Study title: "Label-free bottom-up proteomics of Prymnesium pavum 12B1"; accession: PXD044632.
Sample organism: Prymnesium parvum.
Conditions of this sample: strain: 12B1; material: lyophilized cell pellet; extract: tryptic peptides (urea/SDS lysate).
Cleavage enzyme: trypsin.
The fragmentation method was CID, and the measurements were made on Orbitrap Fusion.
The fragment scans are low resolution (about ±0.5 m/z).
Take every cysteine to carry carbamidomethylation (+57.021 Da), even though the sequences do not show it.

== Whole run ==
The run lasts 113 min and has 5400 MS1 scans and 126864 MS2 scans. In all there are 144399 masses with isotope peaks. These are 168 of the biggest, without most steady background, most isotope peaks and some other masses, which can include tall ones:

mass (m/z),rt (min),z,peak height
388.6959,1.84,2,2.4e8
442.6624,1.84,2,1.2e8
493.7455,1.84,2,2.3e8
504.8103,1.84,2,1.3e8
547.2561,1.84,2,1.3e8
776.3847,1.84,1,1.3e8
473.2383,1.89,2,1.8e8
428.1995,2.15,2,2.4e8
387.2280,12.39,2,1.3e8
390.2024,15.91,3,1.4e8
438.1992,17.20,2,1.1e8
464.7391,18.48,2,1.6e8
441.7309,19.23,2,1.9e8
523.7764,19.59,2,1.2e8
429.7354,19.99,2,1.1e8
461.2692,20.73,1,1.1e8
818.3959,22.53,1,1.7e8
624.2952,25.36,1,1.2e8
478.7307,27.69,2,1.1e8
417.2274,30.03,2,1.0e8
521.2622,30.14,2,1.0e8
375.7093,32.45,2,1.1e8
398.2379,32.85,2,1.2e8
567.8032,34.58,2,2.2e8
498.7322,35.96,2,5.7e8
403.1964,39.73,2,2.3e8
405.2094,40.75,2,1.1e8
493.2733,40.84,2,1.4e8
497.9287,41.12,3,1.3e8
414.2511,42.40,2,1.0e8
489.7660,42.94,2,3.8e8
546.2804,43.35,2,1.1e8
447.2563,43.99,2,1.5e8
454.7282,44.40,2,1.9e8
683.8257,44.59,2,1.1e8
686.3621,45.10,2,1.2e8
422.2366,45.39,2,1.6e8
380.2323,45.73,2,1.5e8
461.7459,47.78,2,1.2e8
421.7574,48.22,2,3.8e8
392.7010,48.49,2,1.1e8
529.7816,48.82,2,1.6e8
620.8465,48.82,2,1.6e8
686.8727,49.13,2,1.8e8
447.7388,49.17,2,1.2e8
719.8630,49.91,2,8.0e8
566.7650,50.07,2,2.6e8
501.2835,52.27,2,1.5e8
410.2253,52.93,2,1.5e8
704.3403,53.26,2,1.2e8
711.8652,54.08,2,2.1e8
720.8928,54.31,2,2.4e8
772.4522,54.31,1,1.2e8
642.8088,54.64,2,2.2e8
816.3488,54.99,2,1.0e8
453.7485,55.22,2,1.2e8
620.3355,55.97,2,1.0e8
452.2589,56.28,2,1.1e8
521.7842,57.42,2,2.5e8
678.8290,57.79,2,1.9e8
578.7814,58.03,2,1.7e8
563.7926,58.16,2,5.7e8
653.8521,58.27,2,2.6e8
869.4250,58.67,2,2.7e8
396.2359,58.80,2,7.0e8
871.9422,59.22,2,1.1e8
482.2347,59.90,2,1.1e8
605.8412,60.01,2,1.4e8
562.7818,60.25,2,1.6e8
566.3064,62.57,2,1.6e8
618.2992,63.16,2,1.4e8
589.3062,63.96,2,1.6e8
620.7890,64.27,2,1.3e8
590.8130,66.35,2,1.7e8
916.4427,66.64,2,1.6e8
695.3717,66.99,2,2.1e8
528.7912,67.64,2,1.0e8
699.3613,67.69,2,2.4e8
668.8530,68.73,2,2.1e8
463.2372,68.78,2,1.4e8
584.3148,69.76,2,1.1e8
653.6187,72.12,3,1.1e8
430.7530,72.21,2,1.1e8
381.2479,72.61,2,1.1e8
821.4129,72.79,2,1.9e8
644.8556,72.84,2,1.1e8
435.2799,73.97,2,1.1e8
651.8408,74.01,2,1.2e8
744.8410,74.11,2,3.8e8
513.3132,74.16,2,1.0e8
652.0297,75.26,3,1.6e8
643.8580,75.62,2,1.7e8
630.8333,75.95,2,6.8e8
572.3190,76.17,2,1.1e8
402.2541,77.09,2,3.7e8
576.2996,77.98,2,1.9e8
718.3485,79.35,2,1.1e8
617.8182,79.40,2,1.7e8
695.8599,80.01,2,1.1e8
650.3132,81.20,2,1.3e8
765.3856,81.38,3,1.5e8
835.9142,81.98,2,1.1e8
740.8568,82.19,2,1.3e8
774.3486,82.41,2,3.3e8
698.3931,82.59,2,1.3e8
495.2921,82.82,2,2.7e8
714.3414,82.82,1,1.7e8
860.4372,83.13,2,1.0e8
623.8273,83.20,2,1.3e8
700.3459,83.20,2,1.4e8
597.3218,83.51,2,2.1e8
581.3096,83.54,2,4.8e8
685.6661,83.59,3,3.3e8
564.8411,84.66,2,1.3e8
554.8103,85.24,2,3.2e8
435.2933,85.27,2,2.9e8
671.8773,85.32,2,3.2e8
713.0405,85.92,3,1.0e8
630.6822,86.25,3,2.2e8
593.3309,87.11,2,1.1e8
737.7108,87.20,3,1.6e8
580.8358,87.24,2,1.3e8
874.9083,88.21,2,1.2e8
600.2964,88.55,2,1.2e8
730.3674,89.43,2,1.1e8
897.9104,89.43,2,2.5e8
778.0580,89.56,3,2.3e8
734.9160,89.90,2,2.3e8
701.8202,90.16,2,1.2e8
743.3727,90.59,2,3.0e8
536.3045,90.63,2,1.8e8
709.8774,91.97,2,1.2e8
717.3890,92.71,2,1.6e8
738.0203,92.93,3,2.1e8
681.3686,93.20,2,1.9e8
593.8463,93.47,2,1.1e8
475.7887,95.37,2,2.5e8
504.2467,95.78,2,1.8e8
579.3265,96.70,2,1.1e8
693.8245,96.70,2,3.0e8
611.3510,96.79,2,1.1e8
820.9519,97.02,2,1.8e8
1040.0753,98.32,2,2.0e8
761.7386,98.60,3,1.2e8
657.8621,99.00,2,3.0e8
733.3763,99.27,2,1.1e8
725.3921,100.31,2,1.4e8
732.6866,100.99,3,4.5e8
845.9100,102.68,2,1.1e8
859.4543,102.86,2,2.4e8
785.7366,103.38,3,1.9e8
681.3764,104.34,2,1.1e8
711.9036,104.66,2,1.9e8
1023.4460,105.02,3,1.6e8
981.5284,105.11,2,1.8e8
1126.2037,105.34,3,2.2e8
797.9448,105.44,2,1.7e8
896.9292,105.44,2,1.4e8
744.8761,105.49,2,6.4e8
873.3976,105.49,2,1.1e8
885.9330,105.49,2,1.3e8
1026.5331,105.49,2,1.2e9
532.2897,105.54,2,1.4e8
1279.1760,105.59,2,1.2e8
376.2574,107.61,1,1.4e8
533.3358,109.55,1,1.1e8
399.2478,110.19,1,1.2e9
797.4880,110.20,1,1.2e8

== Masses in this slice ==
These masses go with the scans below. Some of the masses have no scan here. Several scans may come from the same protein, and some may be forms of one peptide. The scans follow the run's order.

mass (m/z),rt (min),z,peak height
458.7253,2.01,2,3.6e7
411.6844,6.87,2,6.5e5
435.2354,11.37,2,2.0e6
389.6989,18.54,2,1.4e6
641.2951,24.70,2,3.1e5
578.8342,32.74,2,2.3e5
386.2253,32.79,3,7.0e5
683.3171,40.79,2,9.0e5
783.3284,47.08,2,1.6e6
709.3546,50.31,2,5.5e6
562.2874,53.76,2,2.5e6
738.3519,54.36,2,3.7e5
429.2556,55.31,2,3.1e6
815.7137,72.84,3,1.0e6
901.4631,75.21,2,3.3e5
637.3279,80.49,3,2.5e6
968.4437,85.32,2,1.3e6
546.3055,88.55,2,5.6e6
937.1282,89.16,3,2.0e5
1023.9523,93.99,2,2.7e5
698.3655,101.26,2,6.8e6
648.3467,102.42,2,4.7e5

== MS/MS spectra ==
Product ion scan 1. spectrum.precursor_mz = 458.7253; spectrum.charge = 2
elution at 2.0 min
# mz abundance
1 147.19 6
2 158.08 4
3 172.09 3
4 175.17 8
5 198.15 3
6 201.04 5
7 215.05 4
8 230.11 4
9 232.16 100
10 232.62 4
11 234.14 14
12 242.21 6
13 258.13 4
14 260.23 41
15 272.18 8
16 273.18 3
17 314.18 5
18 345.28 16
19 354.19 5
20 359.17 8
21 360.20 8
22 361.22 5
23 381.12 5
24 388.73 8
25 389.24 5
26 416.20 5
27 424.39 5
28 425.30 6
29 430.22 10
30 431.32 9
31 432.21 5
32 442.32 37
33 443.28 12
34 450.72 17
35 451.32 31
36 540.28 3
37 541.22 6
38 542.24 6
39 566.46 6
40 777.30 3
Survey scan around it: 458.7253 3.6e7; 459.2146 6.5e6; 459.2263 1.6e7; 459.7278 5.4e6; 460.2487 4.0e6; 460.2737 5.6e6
Annotation: no ion series assigned
Proposed peptide: unknown

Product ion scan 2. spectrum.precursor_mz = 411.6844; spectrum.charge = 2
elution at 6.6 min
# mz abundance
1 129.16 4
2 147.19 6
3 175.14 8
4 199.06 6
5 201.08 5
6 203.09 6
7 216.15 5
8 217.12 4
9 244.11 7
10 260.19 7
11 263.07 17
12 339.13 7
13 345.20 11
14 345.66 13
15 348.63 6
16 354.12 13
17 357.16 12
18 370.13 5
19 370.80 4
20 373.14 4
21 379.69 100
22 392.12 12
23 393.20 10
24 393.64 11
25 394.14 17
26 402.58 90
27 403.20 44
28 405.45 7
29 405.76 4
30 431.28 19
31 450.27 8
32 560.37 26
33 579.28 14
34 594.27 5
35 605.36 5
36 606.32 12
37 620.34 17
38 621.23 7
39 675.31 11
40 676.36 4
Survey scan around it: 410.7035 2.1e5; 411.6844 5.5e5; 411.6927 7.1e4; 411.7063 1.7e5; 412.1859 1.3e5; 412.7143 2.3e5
Annotation:
y1 147.19
y2 260.19
y4 431.28
y4²⁺ 216.15
y5 560.37
y6 675.31
b2 263.07
b3 392.12
y1-H2O 129.16
y3-NH3 357.16
parent-H2O²⁺ 402.58
Proposed peptide: M[+15.9949]DEGNLK (confidence 99%)

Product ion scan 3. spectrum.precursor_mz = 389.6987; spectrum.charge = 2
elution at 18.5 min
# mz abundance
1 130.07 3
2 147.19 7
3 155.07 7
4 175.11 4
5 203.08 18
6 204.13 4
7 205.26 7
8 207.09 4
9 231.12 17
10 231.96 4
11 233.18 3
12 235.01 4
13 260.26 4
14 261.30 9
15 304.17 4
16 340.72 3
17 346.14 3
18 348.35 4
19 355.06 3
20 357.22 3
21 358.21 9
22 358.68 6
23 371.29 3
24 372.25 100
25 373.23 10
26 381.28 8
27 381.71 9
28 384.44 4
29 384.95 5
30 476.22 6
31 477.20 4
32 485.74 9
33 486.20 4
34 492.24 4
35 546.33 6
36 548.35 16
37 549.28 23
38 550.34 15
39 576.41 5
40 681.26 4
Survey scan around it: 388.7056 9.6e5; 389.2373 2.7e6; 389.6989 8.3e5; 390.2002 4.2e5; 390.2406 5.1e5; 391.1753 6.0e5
Annotation:
y1 147.19
y5 548.35
b2 231.12
y1-NH3 130.07
b5-H2O 486.20
a2 203.08
Proposed peptide: VMAAMQK (confidence 95%)

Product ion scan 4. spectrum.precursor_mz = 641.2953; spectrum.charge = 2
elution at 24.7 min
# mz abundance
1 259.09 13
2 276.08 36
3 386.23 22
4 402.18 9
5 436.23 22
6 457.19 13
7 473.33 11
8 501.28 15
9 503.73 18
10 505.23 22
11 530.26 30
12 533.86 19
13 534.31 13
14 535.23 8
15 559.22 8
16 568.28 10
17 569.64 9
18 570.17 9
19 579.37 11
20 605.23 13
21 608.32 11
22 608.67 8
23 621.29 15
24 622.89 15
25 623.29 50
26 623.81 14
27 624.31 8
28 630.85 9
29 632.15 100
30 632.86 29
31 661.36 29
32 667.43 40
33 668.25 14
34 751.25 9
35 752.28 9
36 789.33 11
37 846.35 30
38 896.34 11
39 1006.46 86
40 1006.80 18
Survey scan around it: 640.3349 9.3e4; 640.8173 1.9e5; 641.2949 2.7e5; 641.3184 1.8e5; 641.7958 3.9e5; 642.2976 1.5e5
Annotation:
y4 386.23
y5 473.33
y7 661.36
y9 789.33
y10 846.35
y11 1006.46
y11²⁺ 503.73
b2 276.08
b3 436.23
b6 621.29
b9 896.34
b2-NH3 259.09
parent-H2O²⁺ 632.15
Proposed peptide: FQCGGASTSPAAK (confidence 99%)

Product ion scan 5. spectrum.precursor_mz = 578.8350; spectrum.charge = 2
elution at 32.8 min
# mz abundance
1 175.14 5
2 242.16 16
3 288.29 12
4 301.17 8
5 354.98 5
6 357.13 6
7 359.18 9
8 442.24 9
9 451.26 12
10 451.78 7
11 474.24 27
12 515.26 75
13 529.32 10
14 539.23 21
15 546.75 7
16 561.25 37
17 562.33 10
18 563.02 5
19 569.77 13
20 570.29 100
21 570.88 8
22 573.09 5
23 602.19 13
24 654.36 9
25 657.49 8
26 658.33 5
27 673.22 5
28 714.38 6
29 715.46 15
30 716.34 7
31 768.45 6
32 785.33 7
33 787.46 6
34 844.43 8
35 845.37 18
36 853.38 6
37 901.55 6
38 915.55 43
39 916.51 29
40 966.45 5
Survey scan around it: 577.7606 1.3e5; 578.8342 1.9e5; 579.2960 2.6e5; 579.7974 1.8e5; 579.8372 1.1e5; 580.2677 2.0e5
Annotation:
y1 175.14
y5 515.26
y7 715.46
y8 844.43
y9 915.55
b2 242.16
b4 442.24
b5 529.32
parent-H2O²⁺ 569.77
y7 M+1 716.34
y9 M+1 916.51
Proposed peptide: QLAESLVAAVR (confidence 99%)

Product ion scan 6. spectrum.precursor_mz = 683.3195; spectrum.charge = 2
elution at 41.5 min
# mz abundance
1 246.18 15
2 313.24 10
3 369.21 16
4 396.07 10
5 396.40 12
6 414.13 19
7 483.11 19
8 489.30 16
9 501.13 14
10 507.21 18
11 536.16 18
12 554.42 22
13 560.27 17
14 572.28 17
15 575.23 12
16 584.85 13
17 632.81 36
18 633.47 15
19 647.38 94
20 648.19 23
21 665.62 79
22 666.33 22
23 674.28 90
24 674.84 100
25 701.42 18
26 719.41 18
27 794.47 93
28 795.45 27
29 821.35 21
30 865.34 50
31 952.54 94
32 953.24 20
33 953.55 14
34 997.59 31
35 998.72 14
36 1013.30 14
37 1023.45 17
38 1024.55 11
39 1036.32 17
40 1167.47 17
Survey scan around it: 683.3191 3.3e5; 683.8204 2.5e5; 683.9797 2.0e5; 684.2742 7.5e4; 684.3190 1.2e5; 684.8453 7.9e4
Annotation:
y2 246.18
y4 489.30
y5 560.27
y6 647.38
y7 794.47
y8 865.34
y9 952.54
y10 1023.45
y12 1167.47
y13²⁺ 632.81
b5 414.13
b6 501.13
b7 572.28
b8 719.41
b5-H2O 396.07
b6-H2O 483.11
b8-H2O 701.42
parent-H2O²⁺ 674.28
y6 M+1 648.19
y7 M+1 795.45
y10 M+1 1024.55
Proposed peptide: TPSGASAFSANEAR (confidence 99%)

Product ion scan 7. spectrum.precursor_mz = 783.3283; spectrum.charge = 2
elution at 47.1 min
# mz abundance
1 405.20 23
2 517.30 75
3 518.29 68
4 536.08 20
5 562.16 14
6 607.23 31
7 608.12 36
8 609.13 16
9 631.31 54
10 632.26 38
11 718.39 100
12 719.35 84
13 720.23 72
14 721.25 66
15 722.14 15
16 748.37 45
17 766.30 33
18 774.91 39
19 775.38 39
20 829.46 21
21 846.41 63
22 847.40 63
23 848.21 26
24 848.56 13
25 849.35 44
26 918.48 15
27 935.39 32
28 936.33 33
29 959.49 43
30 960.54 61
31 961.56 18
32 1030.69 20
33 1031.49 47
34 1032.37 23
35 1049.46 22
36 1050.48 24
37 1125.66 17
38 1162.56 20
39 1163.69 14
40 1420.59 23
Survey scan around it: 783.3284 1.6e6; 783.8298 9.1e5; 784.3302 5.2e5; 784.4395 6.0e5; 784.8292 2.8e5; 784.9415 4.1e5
Annotation:
y5 517.30
y6 631.31
y7 718.39
y8 846.41
y9 959.49
y10 1030.69
b3 405.20
b4 536.08
b5 607.23
b8 935.39
b9 1049.46
y8-NH3 829.46
b8-NH3 918.48
Proposed peptide: DCEMALQSNPDSAK (confidence 99%)

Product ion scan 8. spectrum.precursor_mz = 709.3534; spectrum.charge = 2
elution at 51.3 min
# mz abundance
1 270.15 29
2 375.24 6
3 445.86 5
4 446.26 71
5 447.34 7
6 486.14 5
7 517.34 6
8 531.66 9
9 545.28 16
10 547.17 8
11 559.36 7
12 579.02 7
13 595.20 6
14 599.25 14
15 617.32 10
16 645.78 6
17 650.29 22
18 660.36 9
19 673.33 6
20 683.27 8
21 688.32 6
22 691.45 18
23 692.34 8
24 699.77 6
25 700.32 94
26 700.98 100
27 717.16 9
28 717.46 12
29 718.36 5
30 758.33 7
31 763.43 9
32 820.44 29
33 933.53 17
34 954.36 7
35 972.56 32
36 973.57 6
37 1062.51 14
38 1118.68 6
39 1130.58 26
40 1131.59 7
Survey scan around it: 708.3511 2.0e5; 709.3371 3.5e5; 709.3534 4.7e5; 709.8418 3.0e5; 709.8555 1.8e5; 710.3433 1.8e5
Annotation: no ion series assigned
Proposed peptide: unidentified

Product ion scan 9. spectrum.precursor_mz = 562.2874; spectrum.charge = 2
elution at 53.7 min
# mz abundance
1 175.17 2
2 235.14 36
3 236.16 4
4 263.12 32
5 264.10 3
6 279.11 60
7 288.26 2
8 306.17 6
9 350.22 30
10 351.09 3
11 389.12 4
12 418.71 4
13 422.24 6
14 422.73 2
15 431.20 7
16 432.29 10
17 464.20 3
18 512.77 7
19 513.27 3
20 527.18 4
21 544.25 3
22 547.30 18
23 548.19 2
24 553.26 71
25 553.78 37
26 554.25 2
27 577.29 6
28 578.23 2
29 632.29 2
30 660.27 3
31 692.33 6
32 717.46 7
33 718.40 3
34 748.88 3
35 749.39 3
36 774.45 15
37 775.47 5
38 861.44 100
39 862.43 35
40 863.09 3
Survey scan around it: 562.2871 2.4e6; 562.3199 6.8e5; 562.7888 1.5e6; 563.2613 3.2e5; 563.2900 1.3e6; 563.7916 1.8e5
Annotation:
y1 175.17
y2 288.26
y4 432.29
y5 547.30
y7 717.46
y8 774.45
y9 861.44
y9²⁺ 431.20
y10²⁺ 512.77
b2 263.12
b3 350.22
b5 464.20
b6 577.29
b7 692.33
b8 749.39
b4-H2O 389.12
a2 235.14
parent-H2O²⁺ 553.26
b3 M+1 351.09
y5 M+1 548.19
b6 M+1 578.23
y7 M+1 718.40
y8 M+1 775.47
y9 M+1 862.43
Proposed peptide: VYSGGLDGSIR (confidence 99%)

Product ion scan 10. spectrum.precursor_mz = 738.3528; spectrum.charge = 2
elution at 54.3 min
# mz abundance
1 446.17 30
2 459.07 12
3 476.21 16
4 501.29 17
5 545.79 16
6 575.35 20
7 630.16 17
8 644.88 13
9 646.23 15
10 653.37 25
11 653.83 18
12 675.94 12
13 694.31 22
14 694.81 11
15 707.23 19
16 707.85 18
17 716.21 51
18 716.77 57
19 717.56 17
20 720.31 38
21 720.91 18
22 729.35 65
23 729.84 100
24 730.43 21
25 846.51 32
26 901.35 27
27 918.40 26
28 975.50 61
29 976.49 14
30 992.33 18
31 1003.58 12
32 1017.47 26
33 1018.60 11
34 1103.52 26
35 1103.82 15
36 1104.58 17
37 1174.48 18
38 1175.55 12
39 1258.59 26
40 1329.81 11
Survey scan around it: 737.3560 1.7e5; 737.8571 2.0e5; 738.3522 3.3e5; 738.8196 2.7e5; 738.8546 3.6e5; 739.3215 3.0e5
Annotation:
y4 446.17
y5 575.35
y6 646.23
y8 846.51
y9 975.50
y10 1103.52
y11 1174.48
y12²⁺ 653.37
b5 501.29
b9 901.35
b12 1258.59
parent-H2O²⁺ 729.84
y9 M+1 976.49
y11 M+1 1175.55
Proposed peptide: VAMAQEEAAEEVAK (confidence 99%)

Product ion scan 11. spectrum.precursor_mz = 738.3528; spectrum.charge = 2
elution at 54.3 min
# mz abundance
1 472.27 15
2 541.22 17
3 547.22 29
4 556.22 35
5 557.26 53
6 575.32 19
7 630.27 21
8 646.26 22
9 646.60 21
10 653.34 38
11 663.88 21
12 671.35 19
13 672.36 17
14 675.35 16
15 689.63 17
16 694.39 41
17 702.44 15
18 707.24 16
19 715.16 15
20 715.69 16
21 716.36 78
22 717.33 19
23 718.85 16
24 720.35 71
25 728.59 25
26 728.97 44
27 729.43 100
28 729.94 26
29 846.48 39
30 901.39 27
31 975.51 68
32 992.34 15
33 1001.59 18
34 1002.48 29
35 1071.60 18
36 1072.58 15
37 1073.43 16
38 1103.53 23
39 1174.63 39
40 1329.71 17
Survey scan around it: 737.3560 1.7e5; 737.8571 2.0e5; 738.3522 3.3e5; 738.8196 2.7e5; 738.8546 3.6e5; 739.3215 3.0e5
Same precursor as scan 10 and at about the same time. Shared peaks include that scan's b9, y5, y6, y8, y9, y10, y11 and y12²⁺.
Annotation:
y5 575.32
y6 646.26
y8 846.48
y9 975.51
y10 1103.53
y11 1174.63
y12²⁺ 653.34
b6 630.27
b9 901.39
b13 1329.71
y5-H2O 557.26
a10 1002.48
parent-H2O²⁺ 729.43
Proposed peptide: VAMAQEEAAEEVAK (confidence 99%)

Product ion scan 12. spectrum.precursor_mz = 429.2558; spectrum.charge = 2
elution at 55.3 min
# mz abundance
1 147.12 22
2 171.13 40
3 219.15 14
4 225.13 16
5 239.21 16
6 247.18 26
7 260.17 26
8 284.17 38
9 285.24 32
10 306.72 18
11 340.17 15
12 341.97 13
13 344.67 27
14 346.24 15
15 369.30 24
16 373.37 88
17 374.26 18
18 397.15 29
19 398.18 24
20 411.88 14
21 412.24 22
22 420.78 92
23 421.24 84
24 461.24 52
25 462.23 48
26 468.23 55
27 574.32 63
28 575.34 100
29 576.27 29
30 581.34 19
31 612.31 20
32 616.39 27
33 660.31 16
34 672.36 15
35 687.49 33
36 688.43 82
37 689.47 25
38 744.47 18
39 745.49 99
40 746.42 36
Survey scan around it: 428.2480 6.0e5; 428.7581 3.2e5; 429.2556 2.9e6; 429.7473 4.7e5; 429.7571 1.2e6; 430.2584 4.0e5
Annotation:
y1 147.12
y3 346.24
y4 461.24
y5 574.32
y6 687.49
y7 744.47
b2 171.13
b3 284.17
b4 397.15
a4 369.30
parent-NH3²⁺ 421.24
Proposed peptide: IGLLDQAK (confidence 99%)

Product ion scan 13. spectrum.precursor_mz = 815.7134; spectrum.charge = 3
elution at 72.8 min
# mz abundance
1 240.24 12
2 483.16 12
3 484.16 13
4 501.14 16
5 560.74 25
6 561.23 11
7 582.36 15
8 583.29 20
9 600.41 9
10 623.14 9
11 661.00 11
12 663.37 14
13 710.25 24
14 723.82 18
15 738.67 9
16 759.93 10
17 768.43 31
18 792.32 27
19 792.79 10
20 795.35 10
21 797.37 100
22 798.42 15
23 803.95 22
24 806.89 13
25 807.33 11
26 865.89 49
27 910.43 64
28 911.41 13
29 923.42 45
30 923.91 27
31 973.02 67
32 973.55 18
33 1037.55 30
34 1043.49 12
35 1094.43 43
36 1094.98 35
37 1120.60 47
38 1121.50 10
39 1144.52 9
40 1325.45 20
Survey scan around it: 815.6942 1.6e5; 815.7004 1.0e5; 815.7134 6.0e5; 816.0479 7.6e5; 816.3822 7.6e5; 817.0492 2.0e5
Annotation:
y5 623.14
y6 710.25
y7 797.37
y8 910.43
y10 1120.60
y10²⁺ 560.74
y13²⁺ 723.82
y14²⁺ 792.32
y15²⁺ 865.89
y16²⁺ 923.42
y17²⁺ 973.02
y18²⁺ 1037.55
y19²⁺ 1094.43
y20²⁺ 1144.52
b5 501.14
b6 600.41
b12 1325.45
b12²⁺ 663.37
b14²⁺ 768.43
b3-H2O 240.24
b5-H2O 483.16
b5-NH3 484.16
b6-H2O 582.36
b6-NH3 583.29
y7 M+1 798.42
y8 M+1 911.41
y10 M+1 1121.50
Proposed peptide: GTVNEVDFHPTQPIISSCSNDK (confidence 99%)

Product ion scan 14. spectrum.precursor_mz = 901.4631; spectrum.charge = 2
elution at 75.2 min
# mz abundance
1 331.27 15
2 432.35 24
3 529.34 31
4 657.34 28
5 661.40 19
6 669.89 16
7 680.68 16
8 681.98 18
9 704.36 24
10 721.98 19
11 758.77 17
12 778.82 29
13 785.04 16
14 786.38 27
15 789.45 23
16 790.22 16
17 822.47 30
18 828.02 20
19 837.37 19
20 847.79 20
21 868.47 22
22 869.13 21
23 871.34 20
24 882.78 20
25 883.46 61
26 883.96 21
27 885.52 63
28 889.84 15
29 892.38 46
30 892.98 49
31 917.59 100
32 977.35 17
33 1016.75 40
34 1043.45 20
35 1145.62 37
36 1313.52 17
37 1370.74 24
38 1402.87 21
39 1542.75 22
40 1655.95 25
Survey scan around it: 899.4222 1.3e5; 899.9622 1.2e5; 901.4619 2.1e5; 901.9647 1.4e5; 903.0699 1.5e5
Annotation:
y3 331.27
y4 432.35
y6 661.40
y7 789.45
y8 917.59
y9 1016.75
y10 1145.62
y12 1402.87
y13²⁺ 758.77
y14²⁺ 822.47
b5 529.34
b6 657.34
b7 786.38
b8 885.52
b12 1370.74
b14 1542.75
b15 1655.95
b8-NH3 868.47
parent-H2O²⁺ 892.38
Proposed peptide: SAQLEQEVQQQTTALK (confidence 99%)

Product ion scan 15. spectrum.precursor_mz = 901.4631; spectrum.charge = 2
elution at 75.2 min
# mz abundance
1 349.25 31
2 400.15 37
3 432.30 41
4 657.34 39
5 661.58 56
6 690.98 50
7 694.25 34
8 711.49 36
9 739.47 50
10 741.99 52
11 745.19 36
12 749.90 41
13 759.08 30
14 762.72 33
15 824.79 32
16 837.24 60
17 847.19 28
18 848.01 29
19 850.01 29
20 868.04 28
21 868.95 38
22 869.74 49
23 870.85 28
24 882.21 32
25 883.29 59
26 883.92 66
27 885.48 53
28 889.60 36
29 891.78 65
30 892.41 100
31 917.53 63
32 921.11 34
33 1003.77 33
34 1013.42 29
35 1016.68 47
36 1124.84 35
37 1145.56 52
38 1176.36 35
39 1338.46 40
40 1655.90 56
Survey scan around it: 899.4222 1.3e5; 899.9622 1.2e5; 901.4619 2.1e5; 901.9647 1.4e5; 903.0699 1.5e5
Same precursor as scan 14 and at about the same time. Shared peaks include scan 14's b6, b8, b15, y4, y6, y8, y9 and y10.
Annotation:
y4 432.30
y6 661.58
y8 917.53
y9 1016.68
y10 1145.56
b4 400.15
b6 657.34
b8 885.48
b9 1013.42
b15 1655.90
parent-H2O²⁺ 892.41
Proposed peptide: SAQLEQEVQQQTTALK (confidence 99%)

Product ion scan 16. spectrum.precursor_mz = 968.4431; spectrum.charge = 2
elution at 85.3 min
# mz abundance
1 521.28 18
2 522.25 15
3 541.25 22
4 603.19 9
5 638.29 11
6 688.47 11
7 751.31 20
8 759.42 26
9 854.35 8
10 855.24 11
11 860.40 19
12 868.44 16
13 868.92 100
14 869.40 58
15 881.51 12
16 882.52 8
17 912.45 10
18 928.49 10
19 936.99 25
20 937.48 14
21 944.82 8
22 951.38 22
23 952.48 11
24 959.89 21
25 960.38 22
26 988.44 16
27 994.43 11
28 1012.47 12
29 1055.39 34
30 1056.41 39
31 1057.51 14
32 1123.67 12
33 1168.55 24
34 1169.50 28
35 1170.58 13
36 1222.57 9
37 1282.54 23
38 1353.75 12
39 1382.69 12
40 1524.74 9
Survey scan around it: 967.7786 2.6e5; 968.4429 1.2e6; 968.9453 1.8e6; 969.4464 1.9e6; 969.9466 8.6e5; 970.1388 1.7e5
Annotation:
y4 521.28
y7 854.35
y9 1055.39
y10 1168.55
y16²⁺ 868.44
b9 881.51
b12 1169.50
y8-NH3 951.38
b7-NH3 638.29
b8-NH3 751.31
b13-H2O 1282.54
b9 M+1 882.52
y8-NH3 M+1 952.48
b12 M+1 1170.58
Proposed peptide: LSPDGNALLSNSMDNTMR (confidence 90%)

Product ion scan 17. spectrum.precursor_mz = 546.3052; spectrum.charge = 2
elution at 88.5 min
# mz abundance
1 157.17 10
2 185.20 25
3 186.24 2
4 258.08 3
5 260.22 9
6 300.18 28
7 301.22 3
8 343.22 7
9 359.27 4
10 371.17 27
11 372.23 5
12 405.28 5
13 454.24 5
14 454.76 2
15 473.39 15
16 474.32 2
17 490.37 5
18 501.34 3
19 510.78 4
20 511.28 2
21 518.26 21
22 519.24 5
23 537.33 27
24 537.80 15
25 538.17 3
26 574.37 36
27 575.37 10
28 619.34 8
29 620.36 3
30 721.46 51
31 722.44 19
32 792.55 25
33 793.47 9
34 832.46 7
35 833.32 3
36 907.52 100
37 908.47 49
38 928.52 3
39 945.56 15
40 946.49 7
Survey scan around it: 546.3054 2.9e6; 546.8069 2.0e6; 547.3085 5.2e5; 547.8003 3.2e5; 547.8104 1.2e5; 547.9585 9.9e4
Annotation:
y2 260.22
y3 359.27
y4 473.39
y5 574.37
y6 721.46
y7 792.55
y8 907.52
y8²⁺ 454.24
y9²⁺ 510.78
b2 185.20
b3 300.18
b4 371.17
b5 518.26
b6 619.34
b8 832.46
b9 945.56
b9-NH3 928.52
a2 157.17
a4 343.22
a5 490.37
parent-H2O²⁺ 537.33
b4 M+1 372.23
y4 M+1 474.32
b5 M+1 519.24
y5 M+1 575.37
b6 M+1 620.36
y6 M+1 722.44
y7 M+1 793.47
b8 M+1 833.32
y8 M+1 908.47
b9 M+1 946.49
Proposed peptide: ALDAFTNVLK (confidence 99%)

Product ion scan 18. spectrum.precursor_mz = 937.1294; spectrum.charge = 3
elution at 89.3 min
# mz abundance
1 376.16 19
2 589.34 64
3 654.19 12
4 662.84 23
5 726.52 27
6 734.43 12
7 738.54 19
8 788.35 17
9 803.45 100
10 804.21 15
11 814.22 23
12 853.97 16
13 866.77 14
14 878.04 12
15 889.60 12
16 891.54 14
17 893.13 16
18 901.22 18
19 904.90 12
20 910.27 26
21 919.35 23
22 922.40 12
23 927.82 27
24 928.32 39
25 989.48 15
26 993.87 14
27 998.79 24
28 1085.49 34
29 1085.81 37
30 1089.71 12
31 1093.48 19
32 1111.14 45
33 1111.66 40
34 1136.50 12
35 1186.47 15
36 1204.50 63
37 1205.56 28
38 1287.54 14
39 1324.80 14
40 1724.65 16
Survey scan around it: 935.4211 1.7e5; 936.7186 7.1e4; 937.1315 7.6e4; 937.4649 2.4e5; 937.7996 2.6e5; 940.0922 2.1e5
Annotation:
y3 376.16
y7 788.35
y8 889.60
y10 1085.49
y13 1324.80
y13²⁺ 662.84
y16²⁺ 803.45
y18²⁺ 904.90
y20²⁺ 998.79
y23²⁺ 1111.14
b8 814.22
b9 901.22
b12 1204.50
b18 1724.65
y20-H2O²⁺ 989.48
b12-H2O 1186.47
b15-H2O²⁺ 734.43
y17²⁺ or b18-H2O²⁺ 853.97
b12 M+1 1205.56
Proposed peptide: WSDAEPGASTTTP[+15.9949]PAPAAPVTIDLATQK (confidence 20%); or WSDAEPGASTTTPP[+15.9949]APAAPVTIDLATQK (confidence 20%)
Positional isomers that this scan does not fully resolve.

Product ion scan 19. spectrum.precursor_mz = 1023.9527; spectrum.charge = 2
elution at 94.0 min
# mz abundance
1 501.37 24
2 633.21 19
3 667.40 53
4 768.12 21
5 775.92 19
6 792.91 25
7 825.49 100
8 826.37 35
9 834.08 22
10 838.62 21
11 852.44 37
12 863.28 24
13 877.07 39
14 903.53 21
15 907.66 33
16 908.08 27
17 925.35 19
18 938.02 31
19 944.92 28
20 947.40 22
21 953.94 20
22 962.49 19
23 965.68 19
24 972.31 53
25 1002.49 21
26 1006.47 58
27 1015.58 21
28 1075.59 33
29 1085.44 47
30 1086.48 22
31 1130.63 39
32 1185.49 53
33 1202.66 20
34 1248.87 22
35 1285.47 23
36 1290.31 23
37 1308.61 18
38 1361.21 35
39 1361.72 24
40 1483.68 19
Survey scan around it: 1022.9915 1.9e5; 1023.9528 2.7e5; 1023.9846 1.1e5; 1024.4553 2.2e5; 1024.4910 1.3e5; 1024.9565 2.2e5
Annotation:
y6 667.40
y7 768.12
y8 825.49
y9 972.31
y10 1085.44
y12 1285.47
b6 633.21
b8 863.28
b9 962.49
b10 1075.59
y8 M+1 826.37
y10 M+1 1086.48
Proposed peptide: GAEDPYETVLFGTGSCTSR (confidence 90%)

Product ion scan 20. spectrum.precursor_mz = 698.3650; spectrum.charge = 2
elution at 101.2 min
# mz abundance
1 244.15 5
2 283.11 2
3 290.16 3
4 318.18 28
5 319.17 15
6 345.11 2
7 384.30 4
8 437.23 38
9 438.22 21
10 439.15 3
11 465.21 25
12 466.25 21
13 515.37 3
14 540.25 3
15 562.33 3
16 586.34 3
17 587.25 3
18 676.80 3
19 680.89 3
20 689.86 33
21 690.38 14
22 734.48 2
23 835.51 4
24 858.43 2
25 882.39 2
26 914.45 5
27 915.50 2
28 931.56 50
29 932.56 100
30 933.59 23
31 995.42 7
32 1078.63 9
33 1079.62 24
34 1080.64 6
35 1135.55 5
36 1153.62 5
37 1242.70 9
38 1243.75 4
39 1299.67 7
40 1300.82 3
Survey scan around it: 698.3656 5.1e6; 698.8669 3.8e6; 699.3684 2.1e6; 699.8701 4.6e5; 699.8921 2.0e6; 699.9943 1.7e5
Annotation: no ion series assigned
Proposed peptide: unidentified

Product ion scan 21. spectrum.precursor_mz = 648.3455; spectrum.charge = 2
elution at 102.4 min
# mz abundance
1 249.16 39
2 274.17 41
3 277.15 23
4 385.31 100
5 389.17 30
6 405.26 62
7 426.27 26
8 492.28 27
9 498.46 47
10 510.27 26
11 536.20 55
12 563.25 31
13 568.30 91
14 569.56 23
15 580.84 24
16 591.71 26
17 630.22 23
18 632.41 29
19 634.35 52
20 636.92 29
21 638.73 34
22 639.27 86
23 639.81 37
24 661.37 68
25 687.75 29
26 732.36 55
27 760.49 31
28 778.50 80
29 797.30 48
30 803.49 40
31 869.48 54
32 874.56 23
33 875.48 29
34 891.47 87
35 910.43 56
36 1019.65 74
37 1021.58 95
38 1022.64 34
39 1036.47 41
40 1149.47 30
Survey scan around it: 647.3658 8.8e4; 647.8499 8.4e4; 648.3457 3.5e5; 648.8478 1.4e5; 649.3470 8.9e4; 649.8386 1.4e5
Annotation:
y3 389.17
y4 536.20
y6 778.50
y7 891.47
y8 1019.65
y8²⁺ 510.27
y9²⁺ 591.71
b2 277.15
b3 405.26
b6 760.49
b8 1036.47
b9 1149.47
y5-NH3 632.41
y7-NH3 874.56
b5-NH3 630.22
a2 249.16
parent-H2O²⁺ 639.27
Proposed peptide: LYQLELM[+15.9949]ELK (confidence 99%)

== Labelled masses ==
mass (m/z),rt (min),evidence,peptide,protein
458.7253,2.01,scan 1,unknown,-
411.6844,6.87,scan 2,M[+15.9949]DEGNLK,Chloroplast light harvesting protein (A0AB34JGA7)
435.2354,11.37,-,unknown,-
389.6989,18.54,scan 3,VMAAMQK,STI1 domain-containing protein (A0AB34JXE8)
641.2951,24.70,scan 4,FQCGGASTSPAAK,Uncharacterized protein (A0AB34JZ57)
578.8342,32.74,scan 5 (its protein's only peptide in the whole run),QLAESLVAAVR,K Homology domain-containing protein (A0AB34JEJ3) (rests on one peptide)
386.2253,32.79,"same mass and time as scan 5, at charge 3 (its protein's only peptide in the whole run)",QLAESLVAAVR,K Homology domain-containing protein (A0AB34JEJ3) (rests on one peptide)
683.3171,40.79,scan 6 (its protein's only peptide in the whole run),TPSGASAFSANEAR,DUF4097 domain-containing protein (A0AB34JPL1) (rests on one peptide)
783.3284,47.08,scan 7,DCEMALQSNPDSAK,STI1 domain-containing protein (A0AB34JXE8)
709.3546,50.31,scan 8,unknown,-
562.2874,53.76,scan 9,VYSGGLDGSIR,Uncharacterized protein (A0AB34IJG7)
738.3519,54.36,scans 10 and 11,VAMAQEEAAEEVAK,Uncharacterized protein (A0AB34JZ57)
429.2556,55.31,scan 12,IGLLDQAK,Uncharacterized protein (A0AB34IME0)
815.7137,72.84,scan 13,GTVNEVDFHPTQPIISSCSNDK,Uncharacterized protein (A0AB34IJG7)
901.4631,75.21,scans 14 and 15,SAQLEQEVQQQTTALK,Uncharacterized protein (A0AB34JZ57)
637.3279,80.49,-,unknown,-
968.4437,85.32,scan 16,LSPDGNALLSNSMDNTMR,Uncharacterized protein (A0AB34IJG7)
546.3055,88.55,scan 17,ALDAFTNVLK,STI1 domain-containing protein (A0AB34JXE8)
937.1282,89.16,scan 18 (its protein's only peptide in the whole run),WSDAEPGASTTTP[+15.9949]PAPAAPVTIDLATQK (only a guess),"K Homology domain-containing protein (A0AB34JEJ3), if the peptide is right (rests on one peptide)"
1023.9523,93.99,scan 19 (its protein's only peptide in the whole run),GAEDPYETVLFGTGSCTSR,PS II complex 12 kDa extrinsic protein (A0AB34K211) (rests on one peptide)
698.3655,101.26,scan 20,unknown,-
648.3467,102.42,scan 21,LYQLELM[+15.9949]ELK,Chloroplast light harvesting protein (A0AB34JGA7)

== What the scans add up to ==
- Scans 2 and 21: 2 peptides of Chloroplast light harvesting protein (AB1Y20_023209, A0AB34JGA7). These scans cover residues 54-60 and 161-170 of its 197 residues.
- Scans 3, 7 and 17: 3 peptides of STI1 domain-containing protein (AB1Y20_020368, A0AB34JXE8). These scans cover residues 158-167, 194-207 and 356-362 of its 437 residues.
- Scans 4, 10, 11, 14 and 15: 3 peptides of Uncharacterized protein (AB1Y20_015021, A0AB34JZ57). These scans cover residues 168-183, 543-556 and 741-753 of its 904 residues.
- Scans 9, 13 and 16: 3 peptides of Uncharacterized protein (AB1Y20_012705, A0AB34IJG7). These scans cover residues 202-212, 238-255 and 323-344 of its 353 residues.